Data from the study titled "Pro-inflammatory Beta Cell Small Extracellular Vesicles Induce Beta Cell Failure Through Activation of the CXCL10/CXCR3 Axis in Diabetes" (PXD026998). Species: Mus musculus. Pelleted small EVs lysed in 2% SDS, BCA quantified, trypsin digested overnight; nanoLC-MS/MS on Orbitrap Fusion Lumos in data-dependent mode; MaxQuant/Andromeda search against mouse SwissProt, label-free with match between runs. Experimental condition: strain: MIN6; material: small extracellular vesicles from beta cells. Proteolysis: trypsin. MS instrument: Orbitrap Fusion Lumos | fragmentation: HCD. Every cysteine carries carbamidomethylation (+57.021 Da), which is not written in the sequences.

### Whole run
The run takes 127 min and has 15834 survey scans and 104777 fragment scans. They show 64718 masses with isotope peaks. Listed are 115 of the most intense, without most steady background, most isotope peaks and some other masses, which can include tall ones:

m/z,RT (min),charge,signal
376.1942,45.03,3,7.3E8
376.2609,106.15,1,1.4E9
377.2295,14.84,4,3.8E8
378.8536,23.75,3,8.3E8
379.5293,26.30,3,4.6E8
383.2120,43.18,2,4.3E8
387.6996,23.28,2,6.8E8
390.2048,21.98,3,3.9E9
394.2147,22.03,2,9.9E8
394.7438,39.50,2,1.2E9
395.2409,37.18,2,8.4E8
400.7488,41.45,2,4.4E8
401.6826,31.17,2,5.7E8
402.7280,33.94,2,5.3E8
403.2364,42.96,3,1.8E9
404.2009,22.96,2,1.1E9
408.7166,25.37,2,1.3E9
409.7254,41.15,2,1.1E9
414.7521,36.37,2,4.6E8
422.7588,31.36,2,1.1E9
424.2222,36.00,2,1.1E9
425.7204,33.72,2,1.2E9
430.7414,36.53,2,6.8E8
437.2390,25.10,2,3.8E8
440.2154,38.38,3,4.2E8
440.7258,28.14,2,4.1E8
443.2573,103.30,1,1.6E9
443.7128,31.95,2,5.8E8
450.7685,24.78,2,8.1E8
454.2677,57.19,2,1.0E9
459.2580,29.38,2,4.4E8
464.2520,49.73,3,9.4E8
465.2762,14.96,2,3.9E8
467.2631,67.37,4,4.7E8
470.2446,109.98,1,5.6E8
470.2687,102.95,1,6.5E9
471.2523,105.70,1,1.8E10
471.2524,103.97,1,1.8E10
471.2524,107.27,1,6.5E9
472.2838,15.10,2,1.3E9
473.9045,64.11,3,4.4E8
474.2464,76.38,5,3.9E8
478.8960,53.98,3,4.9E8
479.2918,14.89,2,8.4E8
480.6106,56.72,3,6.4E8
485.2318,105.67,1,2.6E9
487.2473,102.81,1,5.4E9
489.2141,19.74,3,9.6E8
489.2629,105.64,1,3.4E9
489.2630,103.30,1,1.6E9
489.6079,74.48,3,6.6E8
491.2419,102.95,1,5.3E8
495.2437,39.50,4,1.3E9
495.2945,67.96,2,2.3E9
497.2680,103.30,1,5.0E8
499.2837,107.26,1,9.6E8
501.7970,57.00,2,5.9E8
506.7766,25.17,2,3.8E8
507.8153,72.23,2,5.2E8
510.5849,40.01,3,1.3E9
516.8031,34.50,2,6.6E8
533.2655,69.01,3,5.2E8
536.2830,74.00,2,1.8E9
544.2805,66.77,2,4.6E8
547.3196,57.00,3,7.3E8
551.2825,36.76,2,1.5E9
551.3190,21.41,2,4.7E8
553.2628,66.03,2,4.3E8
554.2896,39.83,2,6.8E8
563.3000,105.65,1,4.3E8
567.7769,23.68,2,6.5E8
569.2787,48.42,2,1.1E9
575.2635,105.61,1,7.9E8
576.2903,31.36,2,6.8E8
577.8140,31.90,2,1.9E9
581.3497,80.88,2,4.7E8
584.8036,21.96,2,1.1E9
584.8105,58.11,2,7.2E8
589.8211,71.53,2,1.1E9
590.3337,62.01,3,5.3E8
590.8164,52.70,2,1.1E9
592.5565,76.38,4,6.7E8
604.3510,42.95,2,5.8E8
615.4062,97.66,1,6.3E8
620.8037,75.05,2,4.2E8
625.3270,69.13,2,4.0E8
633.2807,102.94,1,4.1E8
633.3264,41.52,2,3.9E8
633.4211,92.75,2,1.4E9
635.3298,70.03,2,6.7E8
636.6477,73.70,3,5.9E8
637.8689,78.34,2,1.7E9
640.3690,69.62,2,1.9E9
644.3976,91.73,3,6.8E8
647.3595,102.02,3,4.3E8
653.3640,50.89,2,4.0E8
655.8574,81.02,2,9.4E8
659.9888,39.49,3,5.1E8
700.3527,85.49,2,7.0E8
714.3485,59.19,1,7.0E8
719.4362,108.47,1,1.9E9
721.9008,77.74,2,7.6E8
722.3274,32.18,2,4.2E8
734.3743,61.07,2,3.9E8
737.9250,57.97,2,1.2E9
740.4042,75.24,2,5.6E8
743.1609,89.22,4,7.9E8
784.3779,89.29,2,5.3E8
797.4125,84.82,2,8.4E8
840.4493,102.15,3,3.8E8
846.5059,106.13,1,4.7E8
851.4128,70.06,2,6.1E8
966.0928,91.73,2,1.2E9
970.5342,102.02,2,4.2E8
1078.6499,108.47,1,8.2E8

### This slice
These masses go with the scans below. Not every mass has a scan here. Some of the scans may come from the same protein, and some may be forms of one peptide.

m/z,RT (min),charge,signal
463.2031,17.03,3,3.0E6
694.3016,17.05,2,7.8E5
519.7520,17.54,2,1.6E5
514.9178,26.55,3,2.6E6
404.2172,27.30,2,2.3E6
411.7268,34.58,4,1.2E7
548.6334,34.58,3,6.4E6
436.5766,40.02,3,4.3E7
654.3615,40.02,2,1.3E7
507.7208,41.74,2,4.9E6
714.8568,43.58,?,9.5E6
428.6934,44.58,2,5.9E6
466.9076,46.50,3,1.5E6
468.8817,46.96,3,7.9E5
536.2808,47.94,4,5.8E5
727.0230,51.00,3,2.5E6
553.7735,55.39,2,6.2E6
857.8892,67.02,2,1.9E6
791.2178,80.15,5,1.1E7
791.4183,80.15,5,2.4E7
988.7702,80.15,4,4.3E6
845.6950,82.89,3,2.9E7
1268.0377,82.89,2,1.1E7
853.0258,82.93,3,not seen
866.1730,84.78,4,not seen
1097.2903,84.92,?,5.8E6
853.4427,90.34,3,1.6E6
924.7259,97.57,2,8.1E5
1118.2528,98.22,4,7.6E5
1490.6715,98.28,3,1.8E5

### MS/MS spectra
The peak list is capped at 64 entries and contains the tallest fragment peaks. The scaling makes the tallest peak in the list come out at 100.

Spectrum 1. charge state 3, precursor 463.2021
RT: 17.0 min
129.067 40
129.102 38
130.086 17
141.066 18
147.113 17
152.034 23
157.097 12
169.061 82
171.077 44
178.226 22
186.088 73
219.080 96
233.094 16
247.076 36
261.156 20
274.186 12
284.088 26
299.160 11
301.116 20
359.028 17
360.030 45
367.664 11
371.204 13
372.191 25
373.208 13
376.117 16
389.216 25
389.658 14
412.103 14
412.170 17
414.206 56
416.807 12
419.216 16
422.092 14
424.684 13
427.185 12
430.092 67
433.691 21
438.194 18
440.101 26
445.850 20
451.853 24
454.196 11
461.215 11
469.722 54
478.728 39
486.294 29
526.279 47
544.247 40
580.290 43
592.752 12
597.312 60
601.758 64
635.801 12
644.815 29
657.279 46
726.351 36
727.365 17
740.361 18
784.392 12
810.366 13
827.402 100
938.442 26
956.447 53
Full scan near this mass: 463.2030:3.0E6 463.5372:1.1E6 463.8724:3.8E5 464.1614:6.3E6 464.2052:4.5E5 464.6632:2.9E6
Fragment ions: [(147.113, "y1"), (261.156, "y2"), (389.216, "y3"), (526.279, "y4"), (597.312, "y5"), (299.160, "y5++"), (726.351, "y6"), (827.402, "y7"), (414.206, "y7++"), (956.447, "y8"), (478.728, "y8++"), (544.247, "y9++"), (601.758, "y10++"), (186.088, "b2"), (301.116, "b3"), (129.102, "y1-H2O"), (130.086, "y1-NH3"), (371.204, "y3-H2O"), (372.191, "y3-NH3"), (580.290, "y5-NH3"), (938.442, "y8-H2O"), (469.722, "y8-H2O++"), (592.752, "y10-H2O++"), (657.279, "y11-NH3++"), (169.061, "b2-NH3"), (284.088, "b3-NH3"), (219.080, "int(DM-CO)"), (247.076, "int(DM)"), (376.117, "int(DME)")]
Candidate sequences:
1. GQDMETEAHQNK, 0.99

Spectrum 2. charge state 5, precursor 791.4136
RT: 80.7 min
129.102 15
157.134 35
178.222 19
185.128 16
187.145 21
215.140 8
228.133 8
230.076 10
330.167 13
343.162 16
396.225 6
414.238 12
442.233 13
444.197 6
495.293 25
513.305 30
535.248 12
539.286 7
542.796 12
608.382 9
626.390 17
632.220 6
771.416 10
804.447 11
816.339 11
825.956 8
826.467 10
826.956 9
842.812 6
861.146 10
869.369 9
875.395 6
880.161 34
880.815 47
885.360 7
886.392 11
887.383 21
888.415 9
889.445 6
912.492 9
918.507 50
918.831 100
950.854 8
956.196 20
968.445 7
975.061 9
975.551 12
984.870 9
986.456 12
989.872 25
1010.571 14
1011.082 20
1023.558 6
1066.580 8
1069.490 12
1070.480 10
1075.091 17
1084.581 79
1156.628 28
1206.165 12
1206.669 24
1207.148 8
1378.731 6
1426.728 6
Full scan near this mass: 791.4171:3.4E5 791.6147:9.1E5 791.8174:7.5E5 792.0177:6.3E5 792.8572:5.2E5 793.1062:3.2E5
Fragment ions: [(442.233, "y4"), (1084.581, "y10"), (542.796, "y10++"), (825.956, "y15++"), (975.061, "y18++"), (1010.571, "y19++"), (1075.091, "y20++"), (1156.628, "y21++"), (771.416, "y21+++"), (1206.165, "y22++"), (804.447, "y22+++"), (861.146, "y24+++"), (880.161, "y25+++"), (918.507, "y26+++"), (956.196, "y27+++"), (989.872, "y28+++"), (185.128, "b2"), (816.339, "b8"), (887.383, "b9"), (986.456, "b10"), (129.102, "y1-H2O"), (1066.580, "y10-H2O"), (869.369, "b9-H2O"), (968.445, "b10-H2O"), (1069.490, "b11-H2O"), (1070.480, "b11-NH3"), (1426.728, "b28-NH3++"), (157.134, "a2"), (187.145, "int(TL-CO)"), (215.140, "int(TL)"), (228.133, "int(NL)"), (230.076, "int(NN[+0.9840])"), (330.167, "int(TLD)"), (343.162, "int(LDGG)"), (1206.669, "y22++ 13C")]
Candidate sequences:
1. AISNN[+0.9840]EADAVTLDGGLVYEAGLKPNNLKPVVAEFHGTK, 0.45
2. AISN[+0.9840]NEADAVTLDGGLVYEAGLKPNNLKPVVAEFHGTK, 0.40
The doubt is over which residue is modified.

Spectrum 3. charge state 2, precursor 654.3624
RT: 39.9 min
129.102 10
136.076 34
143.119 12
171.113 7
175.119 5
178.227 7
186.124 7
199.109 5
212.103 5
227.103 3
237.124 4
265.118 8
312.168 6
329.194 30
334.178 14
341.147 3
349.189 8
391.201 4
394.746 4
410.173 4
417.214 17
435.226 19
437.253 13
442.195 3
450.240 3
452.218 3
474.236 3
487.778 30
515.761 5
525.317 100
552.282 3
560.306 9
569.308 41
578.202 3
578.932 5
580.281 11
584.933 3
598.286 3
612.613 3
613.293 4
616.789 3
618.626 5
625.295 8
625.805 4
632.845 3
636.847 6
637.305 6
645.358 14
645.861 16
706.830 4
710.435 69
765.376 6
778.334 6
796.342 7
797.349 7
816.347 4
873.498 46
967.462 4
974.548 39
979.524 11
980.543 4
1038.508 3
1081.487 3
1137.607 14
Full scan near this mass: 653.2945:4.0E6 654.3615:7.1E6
Fragment ions: [(175.119, "y1"), (329.194, "y3"), (525.317, "y5"), (710.435, "y7"), (873.498, "y8"), (437.253, "y8++"), (974.548, "y9"), (487.778, "y9++"), (1137.607, "y10"), (569.308, "y10++"), (171.113, "b2"), (334.178, "b3"), (435.226, "b4"), (598.286, "b5"), (979.524, "b9"), (312.168, "y3-NH3"), (560.306, "y10-H2O++"), (417.214, "b4-H2O"), (580.281, "b5-H2O"), (637.305, "b6-H2O"), (143.119, "a2"), (645.358, "p-H2O++"), (186.124, "int(GK)"), (237.124, "int(YT-CO)"), (265.118, "int(YT)"), (349.189, "int(YGK)"), (450.240, "int(TYGK)"), (136.076, "imm. Y"), (645.861, "p-H2O++ 13C")]
Candidate sequences:
1. GLYTYGKPVPGR, 0.99

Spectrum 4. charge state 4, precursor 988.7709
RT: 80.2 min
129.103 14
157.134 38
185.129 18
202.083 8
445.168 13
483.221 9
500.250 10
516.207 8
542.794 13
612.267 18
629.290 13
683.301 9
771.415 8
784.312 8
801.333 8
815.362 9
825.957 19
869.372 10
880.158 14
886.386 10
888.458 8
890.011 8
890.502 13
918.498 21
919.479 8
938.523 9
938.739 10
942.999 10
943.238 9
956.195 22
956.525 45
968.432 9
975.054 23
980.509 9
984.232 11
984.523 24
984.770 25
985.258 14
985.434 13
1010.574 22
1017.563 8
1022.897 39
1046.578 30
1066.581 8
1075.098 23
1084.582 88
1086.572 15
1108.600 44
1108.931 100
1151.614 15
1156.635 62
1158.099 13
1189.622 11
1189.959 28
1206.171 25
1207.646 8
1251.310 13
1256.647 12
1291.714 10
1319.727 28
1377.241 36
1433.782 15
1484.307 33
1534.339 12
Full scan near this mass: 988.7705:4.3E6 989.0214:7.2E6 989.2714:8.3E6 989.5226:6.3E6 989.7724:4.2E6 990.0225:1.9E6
Fragment ions: [(888.458, "y8"), (1084.582, "y10"), (542.794, "y10++"), (825.957, "y15++"), (890.011, "y16++"), (975.054, "y18++"), (1010.574, "y19++"), (1075.098, "y20++"), (1156.635, "y21++"), (771.415, "y21+++"), (1206.171, "y22++"), (1319.727, "y25++"), (880.158, "y25+++"), (1377.241, "y26++"), (918.498, "y26+++"), (1433.782, "y27++"), (956.195, "y27+++"), (1484.307, "y28++"), (1022.897, "y29+++"), (1046.578, "y30+++"), (1108.600, "y32+++"), (1151.614, "y33+++"), (1189.622, "y34+++"), (1256.647, "y36+++"), (185.129, "b2"), (500.250, "b5"), (629.290, "b6"), (815.362, "b8"), (886.386, "b9"), (129.103, "y1-H2O"), (1066.581, "y10-H2O"), (483.221, "b5-NH3"), (612.267, "b6-NH3"), (683.301, "b7-NH3"), (869.372, "b9-NH3"), (968.432, "b10-NH3"), (157.134, "a2"), (984.523, "p-NH3++++"), (202.083, "int(SN)"), (445.168, "int(SNNE)"), (956.525, "y27+++ 13C"), (984.770, "p-NH3++++ 13C"), (1108.931, "y32+++ 13C"), (1189.959, "y34+++ 13C")]
Candidate sequences:
1. AISNNEADAVTLDGGLVYEAGLKPNNLKPVVAEFHGTK, 0.99

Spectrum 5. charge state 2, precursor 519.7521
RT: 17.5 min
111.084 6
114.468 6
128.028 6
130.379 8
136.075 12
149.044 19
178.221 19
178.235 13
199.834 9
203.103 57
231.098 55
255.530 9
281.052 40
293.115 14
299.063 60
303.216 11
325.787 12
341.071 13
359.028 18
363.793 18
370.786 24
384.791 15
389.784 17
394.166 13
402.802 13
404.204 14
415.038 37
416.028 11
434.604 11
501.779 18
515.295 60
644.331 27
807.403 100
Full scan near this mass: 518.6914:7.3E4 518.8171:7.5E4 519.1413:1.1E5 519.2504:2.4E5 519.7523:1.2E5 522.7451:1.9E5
Fragment ions: [(303.216, "y2"), (515.295, "y4"), (644.331, "y5"), (807.403, "y6"), (404.204, "y6++"), (231.098, "b2"), (394.166, "b3"), (203.103, "a2"), (293.115, "int(EY)"), (136.075, "imm. Y")]
Candidate sequences:
1. TEYEPDRK isolated at M+1, 0.95

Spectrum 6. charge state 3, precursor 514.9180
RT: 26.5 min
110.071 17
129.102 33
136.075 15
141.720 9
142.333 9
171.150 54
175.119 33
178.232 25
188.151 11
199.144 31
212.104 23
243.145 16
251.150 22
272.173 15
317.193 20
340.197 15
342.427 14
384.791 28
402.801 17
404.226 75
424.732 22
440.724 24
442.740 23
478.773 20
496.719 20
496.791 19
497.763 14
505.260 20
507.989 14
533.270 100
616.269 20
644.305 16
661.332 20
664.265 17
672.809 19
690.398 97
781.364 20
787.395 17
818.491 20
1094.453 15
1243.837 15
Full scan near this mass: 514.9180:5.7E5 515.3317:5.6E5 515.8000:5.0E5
Fragment ions: [(175.119, "y1"), (317.193, "y3"), (404.226, "y4"), (533.270, "y5"), (661.332, "y6"), (1094.453, "y10"), (616.269, "y11++"), (672.809, "y12++"), (199.144, "b2"), (781.364, "b7"), (644.305, "y6-NH3"), (171.150, "a2"), (251.150, "int(LH)"), (110.071, "imm. H")]
Candidate sequences:
1. VVLHCGDTQESAAR, 0.99

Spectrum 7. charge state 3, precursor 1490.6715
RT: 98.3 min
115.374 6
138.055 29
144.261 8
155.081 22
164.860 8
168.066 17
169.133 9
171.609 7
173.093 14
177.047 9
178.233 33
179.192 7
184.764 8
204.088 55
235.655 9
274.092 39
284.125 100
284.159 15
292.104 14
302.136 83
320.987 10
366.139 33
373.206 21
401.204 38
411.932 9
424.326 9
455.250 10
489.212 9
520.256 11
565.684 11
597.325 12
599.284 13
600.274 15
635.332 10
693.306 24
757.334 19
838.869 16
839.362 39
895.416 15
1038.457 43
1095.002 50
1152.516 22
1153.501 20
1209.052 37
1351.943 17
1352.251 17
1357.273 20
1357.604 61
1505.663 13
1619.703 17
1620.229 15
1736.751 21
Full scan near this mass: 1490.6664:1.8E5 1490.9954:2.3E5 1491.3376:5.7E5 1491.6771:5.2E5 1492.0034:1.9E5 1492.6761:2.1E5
Fragment ions: [(520.256, "y9++"), (600.274, "y10++"), (693.306, "y11++"), (757.334, "y12++"), (838.869, "y13++"), (895.416, "y14++"), (1038.457, "y17++"), (1095.002, "y18++"), (1152.516, "y19++"), (1209.052, "y20++"), (173.093, "b2"), (302.136, "b3"), (401.204, "b4"), (597.325, "b6"), (155.081, "b2-H2O"), (284.125, "b3-H2O"), (284.159, "int(PVS)"), (599.284, "int(PVSWE)")]
Candidate sequences:
1. ATEVPVSWESFNNGDCFILDLGNDIYQWCGSSSNRFER, 0.90

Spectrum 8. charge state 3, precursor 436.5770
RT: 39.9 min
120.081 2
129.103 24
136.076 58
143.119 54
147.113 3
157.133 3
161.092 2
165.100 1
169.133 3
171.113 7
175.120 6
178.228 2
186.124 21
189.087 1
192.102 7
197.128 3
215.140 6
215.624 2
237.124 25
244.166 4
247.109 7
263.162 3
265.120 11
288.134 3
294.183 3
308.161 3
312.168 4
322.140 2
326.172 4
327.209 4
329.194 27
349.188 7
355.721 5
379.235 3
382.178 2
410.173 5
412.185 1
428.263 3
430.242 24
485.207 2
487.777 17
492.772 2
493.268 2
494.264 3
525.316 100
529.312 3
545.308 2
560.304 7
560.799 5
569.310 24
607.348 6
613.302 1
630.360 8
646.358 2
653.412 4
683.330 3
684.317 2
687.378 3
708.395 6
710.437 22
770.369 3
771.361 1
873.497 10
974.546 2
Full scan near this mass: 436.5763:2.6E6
Same neutral mass as scan 3, at another charge and at about the same time. Recurring here: that scan's y1, y3, y5, y7, y8, y9, y9++ and y10++.
Fragment ions: [(175.120, "y1"), (329.194, "y3"), (165.100, "y3++"), (428.263, "y4"), (525.316, "y5"), (263.162, "y5++"), (653.412, "y6"), (327.209, "y6++"), (710.437, "y7"), (355.721, "y7++"), (873.497, "y8"), (974.546, "y9"), (487.777, "y9++"), (569.310, "y10++"), (171.113, "b2"), (312.168, "y3-NH3"), (560.304, "y10-H2O++"), (560.799, "y10-NH3++"), (143.119, "a2"), (169.133, "int(PV-CO)"), (186.124, "int(GK)"), (197.128, "int(PV)"), (237.124, "int(YT-CO)"), (247.109, "int(YT-H2O)"), (265.120, "int(YT)"), (294.183, "int(PVP)"), (322.140, "int(TYG)"), (349.188, "int(YGK)"), (485.207, "int(YTYG)"), (136.076, "imm. Y")]
Candidate sequences:
1. GLYTYGKPVPGR, 0.99

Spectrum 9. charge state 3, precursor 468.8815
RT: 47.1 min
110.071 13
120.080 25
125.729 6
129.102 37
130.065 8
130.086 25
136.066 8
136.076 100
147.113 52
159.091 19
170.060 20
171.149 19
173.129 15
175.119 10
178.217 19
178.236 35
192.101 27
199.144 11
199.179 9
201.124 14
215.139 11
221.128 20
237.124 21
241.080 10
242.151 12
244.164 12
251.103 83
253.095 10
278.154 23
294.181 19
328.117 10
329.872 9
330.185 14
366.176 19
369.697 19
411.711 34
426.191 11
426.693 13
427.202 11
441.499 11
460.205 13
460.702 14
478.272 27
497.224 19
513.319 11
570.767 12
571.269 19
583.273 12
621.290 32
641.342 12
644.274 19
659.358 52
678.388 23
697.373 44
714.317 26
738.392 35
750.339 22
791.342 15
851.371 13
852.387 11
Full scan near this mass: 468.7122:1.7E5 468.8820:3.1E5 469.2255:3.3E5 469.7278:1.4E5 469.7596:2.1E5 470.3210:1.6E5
Fragment ions: [(147.113, "y1"), (583.273, "y5"), (714.317, "y6"), (851.371, "y7"), (426.191, "y7++"), (497.224, "y9++"), (570.767, "y10++"), (621.290, "y11++"), (129.102, "y1-H2O"), (130.086, "y1-NH3"), (237.124, "a2"), (110.071, "imm. H"), (120.080, "imm. F"), (136.076, "imm. Y")]
Candidate sequences:
1. YTFAAHMDGTYK, 0.95

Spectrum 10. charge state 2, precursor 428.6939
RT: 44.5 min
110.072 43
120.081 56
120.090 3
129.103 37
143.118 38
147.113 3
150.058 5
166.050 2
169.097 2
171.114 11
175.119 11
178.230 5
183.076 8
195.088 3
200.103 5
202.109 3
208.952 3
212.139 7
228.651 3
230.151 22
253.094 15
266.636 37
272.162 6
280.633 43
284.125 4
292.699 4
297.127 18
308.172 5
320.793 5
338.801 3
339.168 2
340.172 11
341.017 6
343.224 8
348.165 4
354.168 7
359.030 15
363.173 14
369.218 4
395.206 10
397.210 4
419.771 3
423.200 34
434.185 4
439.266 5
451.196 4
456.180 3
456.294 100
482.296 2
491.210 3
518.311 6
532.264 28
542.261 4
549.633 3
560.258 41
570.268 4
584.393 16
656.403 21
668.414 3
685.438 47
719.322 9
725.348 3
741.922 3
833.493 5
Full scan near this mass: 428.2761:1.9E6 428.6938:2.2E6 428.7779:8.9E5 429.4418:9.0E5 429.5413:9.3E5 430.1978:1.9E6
Fragment ions: [(150.058, "y1"), (297.127, "y2"), (434.185, "y3"), (491.210, "y4"), (719.322, "y6"), (253.094, "b2"), (423.200, "b4"), (560.258, "b5"), (280.633, "b5++"), (354.168, "b6++"), (348.165, "b3-H2O"), (395.206, "a4"), (532.264, "a5"), (308.172, "int(LGH)"), (110.072, "imm. H"), (120.081, "imm. F")]
Candidate sequences:
1. HDLGHFM, 0.98

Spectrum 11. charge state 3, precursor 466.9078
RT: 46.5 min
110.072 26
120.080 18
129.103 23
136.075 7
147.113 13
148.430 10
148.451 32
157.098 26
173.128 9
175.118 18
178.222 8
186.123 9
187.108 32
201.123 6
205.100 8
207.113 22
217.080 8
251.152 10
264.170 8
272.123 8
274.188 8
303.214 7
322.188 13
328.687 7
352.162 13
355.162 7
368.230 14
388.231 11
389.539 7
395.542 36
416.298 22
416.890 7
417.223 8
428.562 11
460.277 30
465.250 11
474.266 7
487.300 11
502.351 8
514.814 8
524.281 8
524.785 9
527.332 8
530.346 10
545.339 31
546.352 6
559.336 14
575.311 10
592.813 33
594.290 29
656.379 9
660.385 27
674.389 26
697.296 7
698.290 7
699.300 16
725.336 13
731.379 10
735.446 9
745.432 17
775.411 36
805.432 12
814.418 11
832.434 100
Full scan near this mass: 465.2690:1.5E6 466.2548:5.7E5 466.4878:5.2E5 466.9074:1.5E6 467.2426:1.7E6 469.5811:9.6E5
Fragment ions: [(147.113, "y1"), (303.214, "y2"), (416.298, "y3"), (545.339, "y4"), (674.389, "y5"), (805.432, "y6"), (524.281, "y8++"), (592.813, "y9++"), (395.542, "y9+++"), (428.562, "y10+++"), (352.162, "b3"), (465.250, "b4"), (594.290, "b5"), (725.336, "b6"), (129.103, "y1-H2O"), (527.332, "y4-H2O"), (264.170, "y4-H2O++"), (656.379, "y5-H2O"), (328.687, "y5-H2O++"), (187.108, "a2"), (110.072, "imm. H"), (524.785, "y8++ 13C")]
Candidate sequences:
1. DVHLEMEEIRK, 0.99

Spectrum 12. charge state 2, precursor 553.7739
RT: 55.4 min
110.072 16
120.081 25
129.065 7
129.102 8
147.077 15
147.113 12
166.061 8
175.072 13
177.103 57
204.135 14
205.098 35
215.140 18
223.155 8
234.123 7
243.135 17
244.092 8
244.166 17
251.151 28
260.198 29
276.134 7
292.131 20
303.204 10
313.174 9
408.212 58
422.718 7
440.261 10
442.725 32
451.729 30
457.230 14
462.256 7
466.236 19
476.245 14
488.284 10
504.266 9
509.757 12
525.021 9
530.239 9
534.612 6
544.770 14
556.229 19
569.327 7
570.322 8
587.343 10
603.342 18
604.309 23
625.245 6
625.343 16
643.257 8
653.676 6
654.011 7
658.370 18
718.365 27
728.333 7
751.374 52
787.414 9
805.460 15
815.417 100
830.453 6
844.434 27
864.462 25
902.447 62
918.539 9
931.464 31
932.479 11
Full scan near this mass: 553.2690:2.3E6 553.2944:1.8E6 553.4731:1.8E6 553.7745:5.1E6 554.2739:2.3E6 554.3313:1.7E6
Fragment ions: [(147.113, "y1"), (260.198, "y2"), (504.266, "y4"), (603.342, "y5"), (718.365, "y6"), (815.417, "y7"), (408.212, "y7++"), (902.447, "y8"), (451.729, "y8++"), (205.098, "b2"), (292.131, "b3"), (129.102, "y1-H2O"), (442.725, "y8-H2O++"), (177.103, "a2"), (544.770, "p-H2O++"), (457.230, "int(VEDL)"), (556.229, "int(PDVED)"), (120.081, "imm. F")]
Candidate sequences:
1. GFSPDVEDLK, 0.99

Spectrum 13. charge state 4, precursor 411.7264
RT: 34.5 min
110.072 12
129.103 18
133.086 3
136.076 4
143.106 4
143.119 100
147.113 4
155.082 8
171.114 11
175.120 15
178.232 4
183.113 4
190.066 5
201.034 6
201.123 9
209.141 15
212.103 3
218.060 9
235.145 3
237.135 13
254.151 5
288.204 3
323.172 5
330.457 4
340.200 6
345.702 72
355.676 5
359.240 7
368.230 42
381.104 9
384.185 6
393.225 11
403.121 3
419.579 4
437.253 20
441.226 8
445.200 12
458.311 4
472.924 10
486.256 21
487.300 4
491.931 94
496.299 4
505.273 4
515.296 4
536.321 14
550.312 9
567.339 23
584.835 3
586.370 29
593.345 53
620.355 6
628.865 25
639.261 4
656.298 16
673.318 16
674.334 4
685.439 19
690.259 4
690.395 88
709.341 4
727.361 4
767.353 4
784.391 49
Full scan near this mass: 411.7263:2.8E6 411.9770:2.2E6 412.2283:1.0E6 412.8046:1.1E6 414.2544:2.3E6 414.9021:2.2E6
Fragment ions: [(175.120, "y1"), (437.253, "y3"), (536.321, "y4"), (593.345, "y5"), (690.395, "y6"), (345.702, "y6++"), (515.296, "y9++"), (628.865, "y11++"), (419.579, "y11+++"), (472.924, "y12+++"), (491.931, "y13+++"), (171.114, "b2"), (584.835, "y10-NH3++"), (620.355, "y11-NH3++"), (143.119, "a2"), (155.082, "int(PG)"), (190.066, "int(GC-CO)"), (212.103, "int(PN)"), (218.060, "int(GC)"), (254.151, "int(PGV)"), (340.200, "int(PNK)"), (445.200, "int(GCAR)"), (496.299, "int(RPNK)"), (136.076, "imm. Y")]
Candidate sequences:
1. GLGCARPNKPGVYVR, 0.99

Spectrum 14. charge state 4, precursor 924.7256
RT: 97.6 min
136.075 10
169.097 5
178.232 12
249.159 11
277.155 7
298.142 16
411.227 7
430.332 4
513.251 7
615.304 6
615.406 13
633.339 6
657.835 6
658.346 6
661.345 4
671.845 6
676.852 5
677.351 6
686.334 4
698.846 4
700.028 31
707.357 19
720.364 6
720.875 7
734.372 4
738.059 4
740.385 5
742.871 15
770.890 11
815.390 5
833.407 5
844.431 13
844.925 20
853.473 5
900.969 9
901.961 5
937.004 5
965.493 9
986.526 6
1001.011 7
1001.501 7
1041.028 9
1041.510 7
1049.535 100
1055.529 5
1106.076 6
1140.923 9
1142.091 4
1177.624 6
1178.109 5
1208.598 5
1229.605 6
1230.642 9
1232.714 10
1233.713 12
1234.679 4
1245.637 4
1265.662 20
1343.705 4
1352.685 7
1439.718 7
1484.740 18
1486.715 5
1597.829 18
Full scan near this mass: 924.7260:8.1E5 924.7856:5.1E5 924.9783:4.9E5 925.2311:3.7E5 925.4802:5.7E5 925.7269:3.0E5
Fragment ions: [(513.251, "y4"), (740.385, "y6"), (853.473, "y7"), (1055.529, "y9"), (1265.662, "y11"), (633.339, "y11++"), (1352.685, "y12"), (676.852, "y12++"), (1439.718, "y13"), (720.364, "y13++"), (770.890, "y14++"), (844.431, "y15++"), (900.969, "y16++"), (965.493, "y17++"), (1001.011, "y18++"), (1049.535, "y19++"), (700.028, "y19+++"), (1106.076, "y20++"), (277.155, "b2"), (615.304, "b11++"), (671.845, "b12++"), (707.357, "b13++"), (1484.740, "b14"), (742.871, "b14++"), (1597.829, "b15"), (1041.028, "y19-NH3++"), (698.846, "b13-NH3++"), (734.372, "b14-NH3++"), (249.159, "a2"), (169.097, "int(PA)"), (298.142, "int(PAE)"), (411.227, "int(LPAE)"), (136.075, "imm. Y"), (677.351, "y12++ 13C")]
Candidate sequences:
1. YLESLDLSHNGLAALPAEIFTSSPLSDINLSHNR isolated at M+1, 0.99

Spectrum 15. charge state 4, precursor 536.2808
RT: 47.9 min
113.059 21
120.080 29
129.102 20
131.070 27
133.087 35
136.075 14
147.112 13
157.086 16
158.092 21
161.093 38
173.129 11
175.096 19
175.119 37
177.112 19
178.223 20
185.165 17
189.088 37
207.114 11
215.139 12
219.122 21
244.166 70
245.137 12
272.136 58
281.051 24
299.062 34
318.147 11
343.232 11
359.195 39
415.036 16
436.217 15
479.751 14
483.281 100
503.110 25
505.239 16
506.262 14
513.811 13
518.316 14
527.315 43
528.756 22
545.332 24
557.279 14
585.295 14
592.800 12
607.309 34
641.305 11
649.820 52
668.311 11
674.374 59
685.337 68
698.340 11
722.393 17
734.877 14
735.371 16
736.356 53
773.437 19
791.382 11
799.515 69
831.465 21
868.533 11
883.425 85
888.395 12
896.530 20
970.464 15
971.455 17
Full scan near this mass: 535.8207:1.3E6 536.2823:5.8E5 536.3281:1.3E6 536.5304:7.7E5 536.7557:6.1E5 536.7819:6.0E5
Fragment ions: [(147.112, "y1"), (244.166, "y2"), (343.232, "y3"), (545.332, "y5"), (674.374, "y6"), (773.437, "y7"), (888.395, "b9"), (528.756, "b11++"), (585.295, "b12++"), (649.820, "b13++"), (685.337, "b14++"), (734.877, "b15++"), (129.102, "y1-H2O"), (527.315, "y5-H2O"), (641.305, "b13-NH3++"), (158.092, "a2")]
Candidate sequences:
1. NASVNAHHGPALEAVETTVPK, 0.99
Looks chimeric with: TSFETFPDK, 2+, precursor 536.25. Ions: b2 189.088, y3 359.195, y4 506.262, y5 607.309, y6 736.356, y7 883.425

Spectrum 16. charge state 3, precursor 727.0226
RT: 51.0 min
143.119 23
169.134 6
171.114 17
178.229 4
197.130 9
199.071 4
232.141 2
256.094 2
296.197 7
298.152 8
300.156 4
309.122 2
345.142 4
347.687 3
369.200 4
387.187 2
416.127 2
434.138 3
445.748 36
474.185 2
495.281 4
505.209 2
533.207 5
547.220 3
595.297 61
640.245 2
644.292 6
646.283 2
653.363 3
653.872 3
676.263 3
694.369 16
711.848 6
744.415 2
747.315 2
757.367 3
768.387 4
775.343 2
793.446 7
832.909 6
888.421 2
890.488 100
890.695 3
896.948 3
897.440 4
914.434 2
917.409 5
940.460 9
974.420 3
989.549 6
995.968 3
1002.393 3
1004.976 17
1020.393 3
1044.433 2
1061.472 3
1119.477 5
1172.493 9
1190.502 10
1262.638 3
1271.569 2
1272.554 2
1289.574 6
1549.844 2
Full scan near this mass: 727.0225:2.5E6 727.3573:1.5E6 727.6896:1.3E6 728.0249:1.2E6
Fragment ions: [(232.141, "y2"), (369.200, "y3"), (595.297, "y5"), (298.152, "y5++"), (694.369, "y6"), (347.687, "y6++"), (890.488, "y8"), (445.748, "y8++"), (989.549, "y9"), (495.281, "y9++"), (1262.638, "y12"), (711.848, "y13++"), (768.387, "y14++"), (832.909, "y15++"), (896.948, "y16++"), (940.460, "y17++"), (1004.976, "y18++"), (171.114, "b2"), (300.156, "b3"), (387.187, "b4"), (644.292, "b6"), (757.367, "b7"), (917.409, "b8"), (974.420, "b9"), (1061.472, "b10"), (1190.502, "b11"), (1289.574, "b12"), (888.421, "y16-NH3++"), (995.968, "y18-H2O++"), (1044.433, "b10-NH3"), (1172.493, "b11-H2O"), (1271.569, "b12-H2O"), (1272.554, "b12-NH3"), (143.119, "a2"), (169.134, "int(VP-CO)"), (197.130, "int(VP)"), (296.197, "int(VPV)"), (345.142, "int(ESQ)"), (434.138, "int(CGSE)"), (474.185, "int(ESQE)")]
Candidate sequences:
1. AVESQELCGSEVPVVPEHGR, 0.99

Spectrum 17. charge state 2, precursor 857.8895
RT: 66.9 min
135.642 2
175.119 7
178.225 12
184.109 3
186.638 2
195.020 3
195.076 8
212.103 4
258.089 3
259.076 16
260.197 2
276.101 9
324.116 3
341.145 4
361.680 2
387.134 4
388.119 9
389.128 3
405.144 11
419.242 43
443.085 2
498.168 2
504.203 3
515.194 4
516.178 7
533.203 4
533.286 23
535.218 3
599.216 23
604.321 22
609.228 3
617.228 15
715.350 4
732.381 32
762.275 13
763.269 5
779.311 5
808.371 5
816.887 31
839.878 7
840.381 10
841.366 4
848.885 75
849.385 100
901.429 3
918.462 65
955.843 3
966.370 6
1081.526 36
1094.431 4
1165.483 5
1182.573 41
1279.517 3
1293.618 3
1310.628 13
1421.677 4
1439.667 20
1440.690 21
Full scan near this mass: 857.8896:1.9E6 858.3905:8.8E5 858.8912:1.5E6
Fragment ions: [(175.119, "y1"), (419.242, "y3"), (533.286, "y4"), (604.321, "y5"), (732.381, "y6"), (918.462, "y7"), (1081.526, "y8"), (1182.573, "y9"), (1310.628, "y10"), (1439.667, "y11"), (276.101, "b2"), (405.144, "b3"), (533.203, "b4"), (715.350, "y6-NH3"), (901.429, "y7-NH3"), (1293.618, "y10-NH3"), (1421.677, "y11-H2O"), (212.103, "b2-CH4SO"), (258.089, "b2-H2O"), (259.076, "b2-NH3"), (341.145, "b3-CH4SO"), (387.134, "b3-H2O"), (388.119, "b3-NH3"), (515.194, "b4-H2O"), (516.178, "b4-NH3"), (617.228, "b5-NH3"), (779.311, "b6-H2O"), (966.370, "b7-NH3"), (1094.431, "b8-NH3"), (1279.517, "b10-NH3"), (848.885, "p-H2O++"), (849.385, "p-NH3++")]
Candidate sequences:
1. QM[+15.9949]EQTYWQANPFR, 0.99

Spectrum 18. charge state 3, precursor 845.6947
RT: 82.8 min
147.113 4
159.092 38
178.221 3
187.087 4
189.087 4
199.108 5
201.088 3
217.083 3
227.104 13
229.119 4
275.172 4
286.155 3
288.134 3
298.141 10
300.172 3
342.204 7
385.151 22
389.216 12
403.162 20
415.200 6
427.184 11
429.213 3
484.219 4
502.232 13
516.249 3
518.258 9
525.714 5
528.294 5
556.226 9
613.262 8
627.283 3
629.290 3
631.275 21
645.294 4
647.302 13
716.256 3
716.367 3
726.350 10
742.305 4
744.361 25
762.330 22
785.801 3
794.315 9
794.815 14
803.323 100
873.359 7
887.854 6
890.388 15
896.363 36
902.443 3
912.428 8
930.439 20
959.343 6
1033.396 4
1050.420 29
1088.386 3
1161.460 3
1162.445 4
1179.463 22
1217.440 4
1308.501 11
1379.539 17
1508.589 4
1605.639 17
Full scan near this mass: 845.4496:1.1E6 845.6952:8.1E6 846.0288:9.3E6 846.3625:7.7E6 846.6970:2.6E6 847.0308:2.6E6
Fragment ions: [(147.113, "y1"), (275.172, "y2"), (389.216, "y3"), (518.258, "y4"), (647.302, "y5"), (762.330, "y6"), (890.388, "y7"), (1050.420, "y8"), (525.714, "y8++"), (1179.463, "y9"), (1308.501, "y10"), (1379.539, "y11"), (1508.589, "y12"), (1605.639, "y13"), (803.323, "y13++"), (896.363, "y14++"), (217.083, "b2"), (403.162, "b3"), (502.232, "b4"), (631.275, "b5"), (744.361, "b6"), (930.439, "b7"), (629.290, "y5-H2O"), (873.359, "y7-NH3"), (1033.396, "y8-NH3"), (1161.460, "y9-H2O"), (1162.445, "y9-NH3"), (794.315, "y13-H2O++"), (794.815, "y13-NH3++"), (887.854, "y14-NH3++"), (385.151, "b3-H2O"), (484.219, "b4-H2O"), (613.262, "b5-H2O"), (726.350, "b6-H2O"), (912.428, "b7-H2O"), (189.087, "a2"), (716.367, "a6"), (902.443, "a7"), (199.108, "int(PE-CO)"), (201.088, "int(EA)"), (227.104, "int(PE)"), (229.119, "int(VE)"), (286.155, "int(WV)"), (288.134, "int(TW)"), (298.141, "int(PEA)"), (300.172, "int(LW)"), (342.204, "int(VEL)"), (415.200, "int(WVE)"), (427.184, "int(PEAE)"), (429.213, "int(ELW)"), (516.249, "int(TWVE)"), (556.226, "int(PEAEE)"), (716.256, "int(PEAEEC)"), (159.092, "imm. W")]
Candidate sequences:
1. DTWVELWPEAEECQDEENQK, 0.99

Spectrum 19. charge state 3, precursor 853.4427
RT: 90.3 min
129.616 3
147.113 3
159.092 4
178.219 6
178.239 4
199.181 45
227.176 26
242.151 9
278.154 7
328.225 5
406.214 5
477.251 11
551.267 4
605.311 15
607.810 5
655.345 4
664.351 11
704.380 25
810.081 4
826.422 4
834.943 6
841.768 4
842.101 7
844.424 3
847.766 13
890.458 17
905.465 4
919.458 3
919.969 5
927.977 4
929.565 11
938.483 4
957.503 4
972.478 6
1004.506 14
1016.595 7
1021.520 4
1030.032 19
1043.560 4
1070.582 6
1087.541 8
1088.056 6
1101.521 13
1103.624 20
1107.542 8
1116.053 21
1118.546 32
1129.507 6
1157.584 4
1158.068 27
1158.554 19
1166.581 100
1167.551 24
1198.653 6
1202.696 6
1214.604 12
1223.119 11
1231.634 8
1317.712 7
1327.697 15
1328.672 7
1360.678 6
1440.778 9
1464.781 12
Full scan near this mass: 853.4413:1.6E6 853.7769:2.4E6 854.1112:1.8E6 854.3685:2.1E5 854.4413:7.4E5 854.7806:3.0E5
Fragment ions: [(147.113, "y1"), (278.154, "y2"), (406.214, "y3"), (477.251, "y4"), (605.311, "y5"), (704.380, "y6"), (890.458, "y7"), (1004.506, "y8"), (1118.546, "y9"), (1231.634, "y10"), (1360.678, "y11"), (1030.032, "y17++"), (1087.541, "y18++"), (1116.053, "y19++"), (1166.581, "y20++"), (1223.119, "y21++"), (227.176, "b2"), (328.225, "b3"), (957.503, "b9"), (1070.582, "b10"), (1198.653, "b11"), (1327.697, "b12"), (664.351, "b12++"), (1440.778, "b13"), (834.943, "b15++"), (927.977, "b16++"), (1101.521, "y9-NH3"), (551.267, "y9-NH3++"), (1214.604, "y10-NH3"), (607.810, "y10-NH3++"), (1021.520, "y17-NH3++"), (1107.542, "y19-NH3++"), (1157.584, "y20-H2O++"), (1158.068, "y20-NH3++"), (655.345, "b12-H2O++"), (826.422, "b15-NH3++"), (919.458, "b16-NH3++"), (199.181, "a2"), (847.766, "p-NH3+++"), (242.151, "int(LQ)"), (159.092, "imm. W")]
Candidate sequences:
1. ILTGN[+0.9840]SRVDLQEINNWVQAQMK, 0.98

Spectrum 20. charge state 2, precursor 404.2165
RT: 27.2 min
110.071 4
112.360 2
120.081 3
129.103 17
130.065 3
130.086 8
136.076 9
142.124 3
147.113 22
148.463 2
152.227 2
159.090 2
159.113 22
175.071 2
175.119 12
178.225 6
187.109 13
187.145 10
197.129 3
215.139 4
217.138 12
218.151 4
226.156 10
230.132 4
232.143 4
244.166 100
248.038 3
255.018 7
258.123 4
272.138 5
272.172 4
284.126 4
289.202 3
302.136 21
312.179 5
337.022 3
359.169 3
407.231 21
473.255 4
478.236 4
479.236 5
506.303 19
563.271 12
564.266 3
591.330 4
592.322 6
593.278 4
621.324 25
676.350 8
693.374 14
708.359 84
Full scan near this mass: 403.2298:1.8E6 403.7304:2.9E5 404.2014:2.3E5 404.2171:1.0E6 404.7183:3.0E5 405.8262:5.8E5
Fragment ions: [(147.113, "y1"), (244.166, "y2"), (407.231, "y3"), (506.303, "y4"), (621.324, "y5"), (708.359, "y6"), (187.109, "b2"), (302.136, "b3"), (564.266, "b5"), (129.103, "y1-H2O"), (130.086, "y1-NH3"), (226.156, "y2-H2O"), (284.126, "b3-H2O"), (159.113, "a2"), (136.076, "imm. Y")]
Candidate sequences:
1. VSDVYPK, 0.99

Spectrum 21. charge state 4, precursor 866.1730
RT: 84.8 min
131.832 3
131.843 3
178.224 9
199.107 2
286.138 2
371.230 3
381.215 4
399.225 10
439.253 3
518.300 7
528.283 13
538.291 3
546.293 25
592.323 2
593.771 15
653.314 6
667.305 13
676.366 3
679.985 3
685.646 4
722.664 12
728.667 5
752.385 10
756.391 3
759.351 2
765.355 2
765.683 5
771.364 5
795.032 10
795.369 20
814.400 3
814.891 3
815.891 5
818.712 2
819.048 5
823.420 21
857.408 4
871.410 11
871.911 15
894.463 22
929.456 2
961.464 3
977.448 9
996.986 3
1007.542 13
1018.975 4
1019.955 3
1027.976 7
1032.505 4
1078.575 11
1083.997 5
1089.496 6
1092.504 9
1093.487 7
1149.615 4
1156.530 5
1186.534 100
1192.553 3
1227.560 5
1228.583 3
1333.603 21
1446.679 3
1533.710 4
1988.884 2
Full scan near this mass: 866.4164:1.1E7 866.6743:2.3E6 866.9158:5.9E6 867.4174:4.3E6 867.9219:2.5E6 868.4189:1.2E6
Fragment ions: none made
Candidate sequences: no reliable match

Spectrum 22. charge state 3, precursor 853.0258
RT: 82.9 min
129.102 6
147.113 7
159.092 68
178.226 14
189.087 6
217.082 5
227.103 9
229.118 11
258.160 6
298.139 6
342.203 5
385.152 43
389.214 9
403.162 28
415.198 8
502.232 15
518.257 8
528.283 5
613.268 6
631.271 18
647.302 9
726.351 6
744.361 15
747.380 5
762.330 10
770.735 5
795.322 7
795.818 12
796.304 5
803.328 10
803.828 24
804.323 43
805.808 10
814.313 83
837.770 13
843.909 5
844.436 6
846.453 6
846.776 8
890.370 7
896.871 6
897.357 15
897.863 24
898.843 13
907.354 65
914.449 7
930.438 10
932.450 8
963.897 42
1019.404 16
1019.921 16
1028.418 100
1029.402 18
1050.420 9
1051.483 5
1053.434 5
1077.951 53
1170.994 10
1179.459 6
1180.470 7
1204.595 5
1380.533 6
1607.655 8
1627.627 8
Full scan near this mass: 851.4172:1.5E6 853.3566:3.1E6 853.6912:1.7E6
Against scan 18, this peptide measures about 21.99 Da heavier. Recurring here: scan 18's b7, y1, y3, y4, y5, y6, y8 and y9. Moved by the same mass, divided by the ion's charge: that scan's y13 to 1627.627, y13++ to 814.313, y14++ to 907.354.
Fragment ions: [(147.113, "y1"), (389.214, "y3"), (518.257, "y4"), (647.302, "y5"), (762.330, "y6"), (1050.420, "y8"), (1179.459, "y9"), (1627.627, "y13"), (814.313, "y13++"), (907.354, "y14++"), (963.897, "y15++"), (1028.418, "y16++"), (1077.951, "y17++"), (1170.994, "y18++"), (217.082, "b2"), (403.162, "b3"), (502.232, "b4"), (631.271, "b5"), (744.361, "b6"), (930.438, "b7"), (129.102, "y1-H2O"), (805.808, "y13-NH3++"), (898.843, "y14-NH3++"), (1019.404, "y16-H2O++"), (385.152, "b3-H2O"), (613.268, "b5-H2O"), (726.351, "b6-H2O"), (189.087, "a2"), (229.118, "int(VE)"), (342.203, "int(VEL)"), (415.198, "int(WVE)"), (528.283, "int(WVEL)"), (159.092, "imm. W"), (1180.470, "y9 13C")]
Candidate sequences:
1. DTWVELWPEAEECQDEENQK and a sodium ion in place of a proton (+21.982 Da), position not fixed by the fragments, 0.90

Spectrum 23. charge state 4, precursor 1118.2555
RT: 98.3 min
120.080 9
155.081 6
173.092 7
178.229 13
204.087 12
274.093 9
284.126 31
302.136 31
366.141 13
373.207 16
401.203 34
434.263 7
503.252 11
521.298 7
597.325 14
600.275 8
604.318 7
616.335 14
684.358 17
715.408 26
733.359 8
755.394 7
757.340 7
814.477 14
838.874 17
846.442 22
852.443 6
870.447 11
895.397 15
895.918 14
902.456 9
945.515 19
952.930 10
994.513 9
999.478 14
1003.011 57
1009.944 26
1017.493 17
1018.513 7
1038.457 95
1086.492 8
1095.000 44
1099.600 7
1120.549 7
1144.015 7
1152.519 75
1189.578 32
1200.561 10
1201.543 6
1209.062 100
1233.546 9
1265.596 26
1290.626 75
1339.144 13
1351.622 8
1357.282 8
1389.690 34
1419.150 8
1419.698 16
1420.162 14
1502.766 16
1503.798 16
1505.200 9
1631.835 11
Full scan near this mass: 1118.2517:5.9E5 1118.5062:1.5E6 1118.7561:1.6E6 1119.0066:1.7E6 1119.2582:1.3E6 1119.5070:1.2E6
Same neutral mass as scan 7, at another charge and at about the same time. Shared peaks include scan 7's y10++, y12++, y13++, y14++, y17++, y18++, y19++ and y20++.
Fragment ions: [(600.275, "y10++"), (757.340, "y12++"), (838.874, "y13++"), (895.397, "y14++"), (952.930, "y15++"), (1009.944, "y16++"), (1038.457, "y17++"), (1095.000, "y18++"), (1152.519, "y19++"), (1209.062, "y20++"), (1265.596, "y21++"), (1339.144, "y22++"), (1419.150, "y23++"), (1357.282, "y34+++"), (173.092, "b2"), (302.136, "b3"), (401.203, "b4"), (597.325, "b6"), (684.358, "b7"), (870.447, "b8"), (999.478, "b9"), (1086.492, "b10"), (1144.015, "y19-NH3++"), (1200.561, "y20-NH3++"), (155.081, "b2-H2O"), (284.126, "b3-H2O"), (373.207, "a4"), (120.080, "imm. F")]
Candidate sequences:
1. ATEVPVSWESFNNGDCFILDLGNDIYQWCGSSSNRFER, 0.99
Looks chimeric with: VMPLYELVTATDFAYSSTVK, 2+, precursor 1118.07. Ions: y4 434.263, y5 521.298, b5 604.318, b6 733.359, y7 755.394, b7 846.442, b8 945.515, y9 1017.493, y11 1189.578, y12 1290.626, y13 1389.690, y15 1631.835

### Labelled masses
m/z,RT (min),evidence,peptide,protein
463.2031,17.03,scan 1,GQDMETEAHQNK,Tmed2
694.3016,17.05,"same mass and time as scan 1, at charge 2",GQDMETEAHQNK,Tmed2
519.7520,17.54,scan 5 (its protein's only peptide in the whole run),TEYEPDRK isolated at M+1,Nsg1 (rests on one peptide)
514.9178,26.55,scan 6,VVLHCGDTQESAAR,Tsku
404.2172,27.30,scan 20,VSDVYPK,Slc2a5
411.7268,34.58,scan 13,GLGCARPNKPGVYVR,-
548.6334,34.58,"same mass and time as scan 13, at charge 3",GLGCARPNKPGVYVR,-
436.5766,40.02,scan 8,GLYTYGKPVPGR,-
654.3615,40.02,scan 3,GLYTYGKPVPGR,-
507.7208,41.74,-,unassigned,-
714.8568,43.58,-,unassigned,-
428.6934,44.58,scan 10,HDLGHFM,-
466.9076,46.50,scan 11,DVHLEMEEIRK,Slc2a5
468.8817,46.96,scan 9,YTFAAHMDGTYK,Tmed2
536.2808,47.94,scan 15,NASVNAHHGPALEAVETTVPK,Baz1b
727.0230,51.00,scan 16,AVESQELCGSEVPVVPEHGR,-
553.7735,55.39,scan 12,GFSPDVEDLK,-
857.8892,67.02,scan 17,QM[+15.9949]EQTYWQANPFR,-
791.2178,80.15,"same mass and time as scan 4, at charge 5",AISNNEADAVTLDGGLVYEAGLKPNNLKPVVAEFHGTK,-
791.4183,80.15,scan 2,AISNN[+0.9840]EADAVTLDGGLVYEAGLKPNNLKPVVAEFHGTK (site uncertain),-
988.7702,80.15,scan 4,AISNNEADAVTLDGGLVYEAGLKPNNLKPVVAEFHGTK,-
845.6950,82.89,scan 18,DTWVELWPEAEECQDEENQK,-
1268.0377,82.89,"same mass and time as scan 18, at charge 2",DTWVELWPEAEECQDEENQK,-
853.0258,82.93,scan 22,"DTWVELWPEAEECQDEENQK, carrying a sodium ion in place of a proton (+21.982 Da) at an undetermined site",-
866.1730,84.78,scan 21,unassigned,-
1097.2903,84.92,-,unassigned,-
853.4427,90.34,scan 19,ILTGN[+0.9840]SRVDLQEINNWVQAQMK,-
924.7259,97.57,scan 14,YLESLDLSHNGLAALPAEIFTSSPLSDINLSHNR isolated at M+1,Tsku
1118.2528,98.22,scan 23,ATEVPVSWESFNNGDCFILDLGNDIYQWCGSSSNRFER,-
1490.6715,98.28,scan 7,ATEVPVSWESFNNGDCFILDLGNDIYQWCGSSSNRFER,-

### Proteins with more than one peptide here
- Scans 1 and 9: 2 peptides of Transmembrane emp24 domain-containing protein 2 (Tmed2, Q9R0Q3). These scans cover residues 80-91 and 118-129 of its 201 residues.
- Scans 6 and 14: 2 peptides of Tsukushi (Tsku, Q8CBR6). These scans cover residues 110-143 and 336-349 of its 354 residues.
- Scans 11 and 20: 2 peptides of Solute carrier family 2, facilitated glucose transporter member 5 (Slc2a5, Q9WV38). These scans cover residues 241-251 and 480-486 of its 501 residues.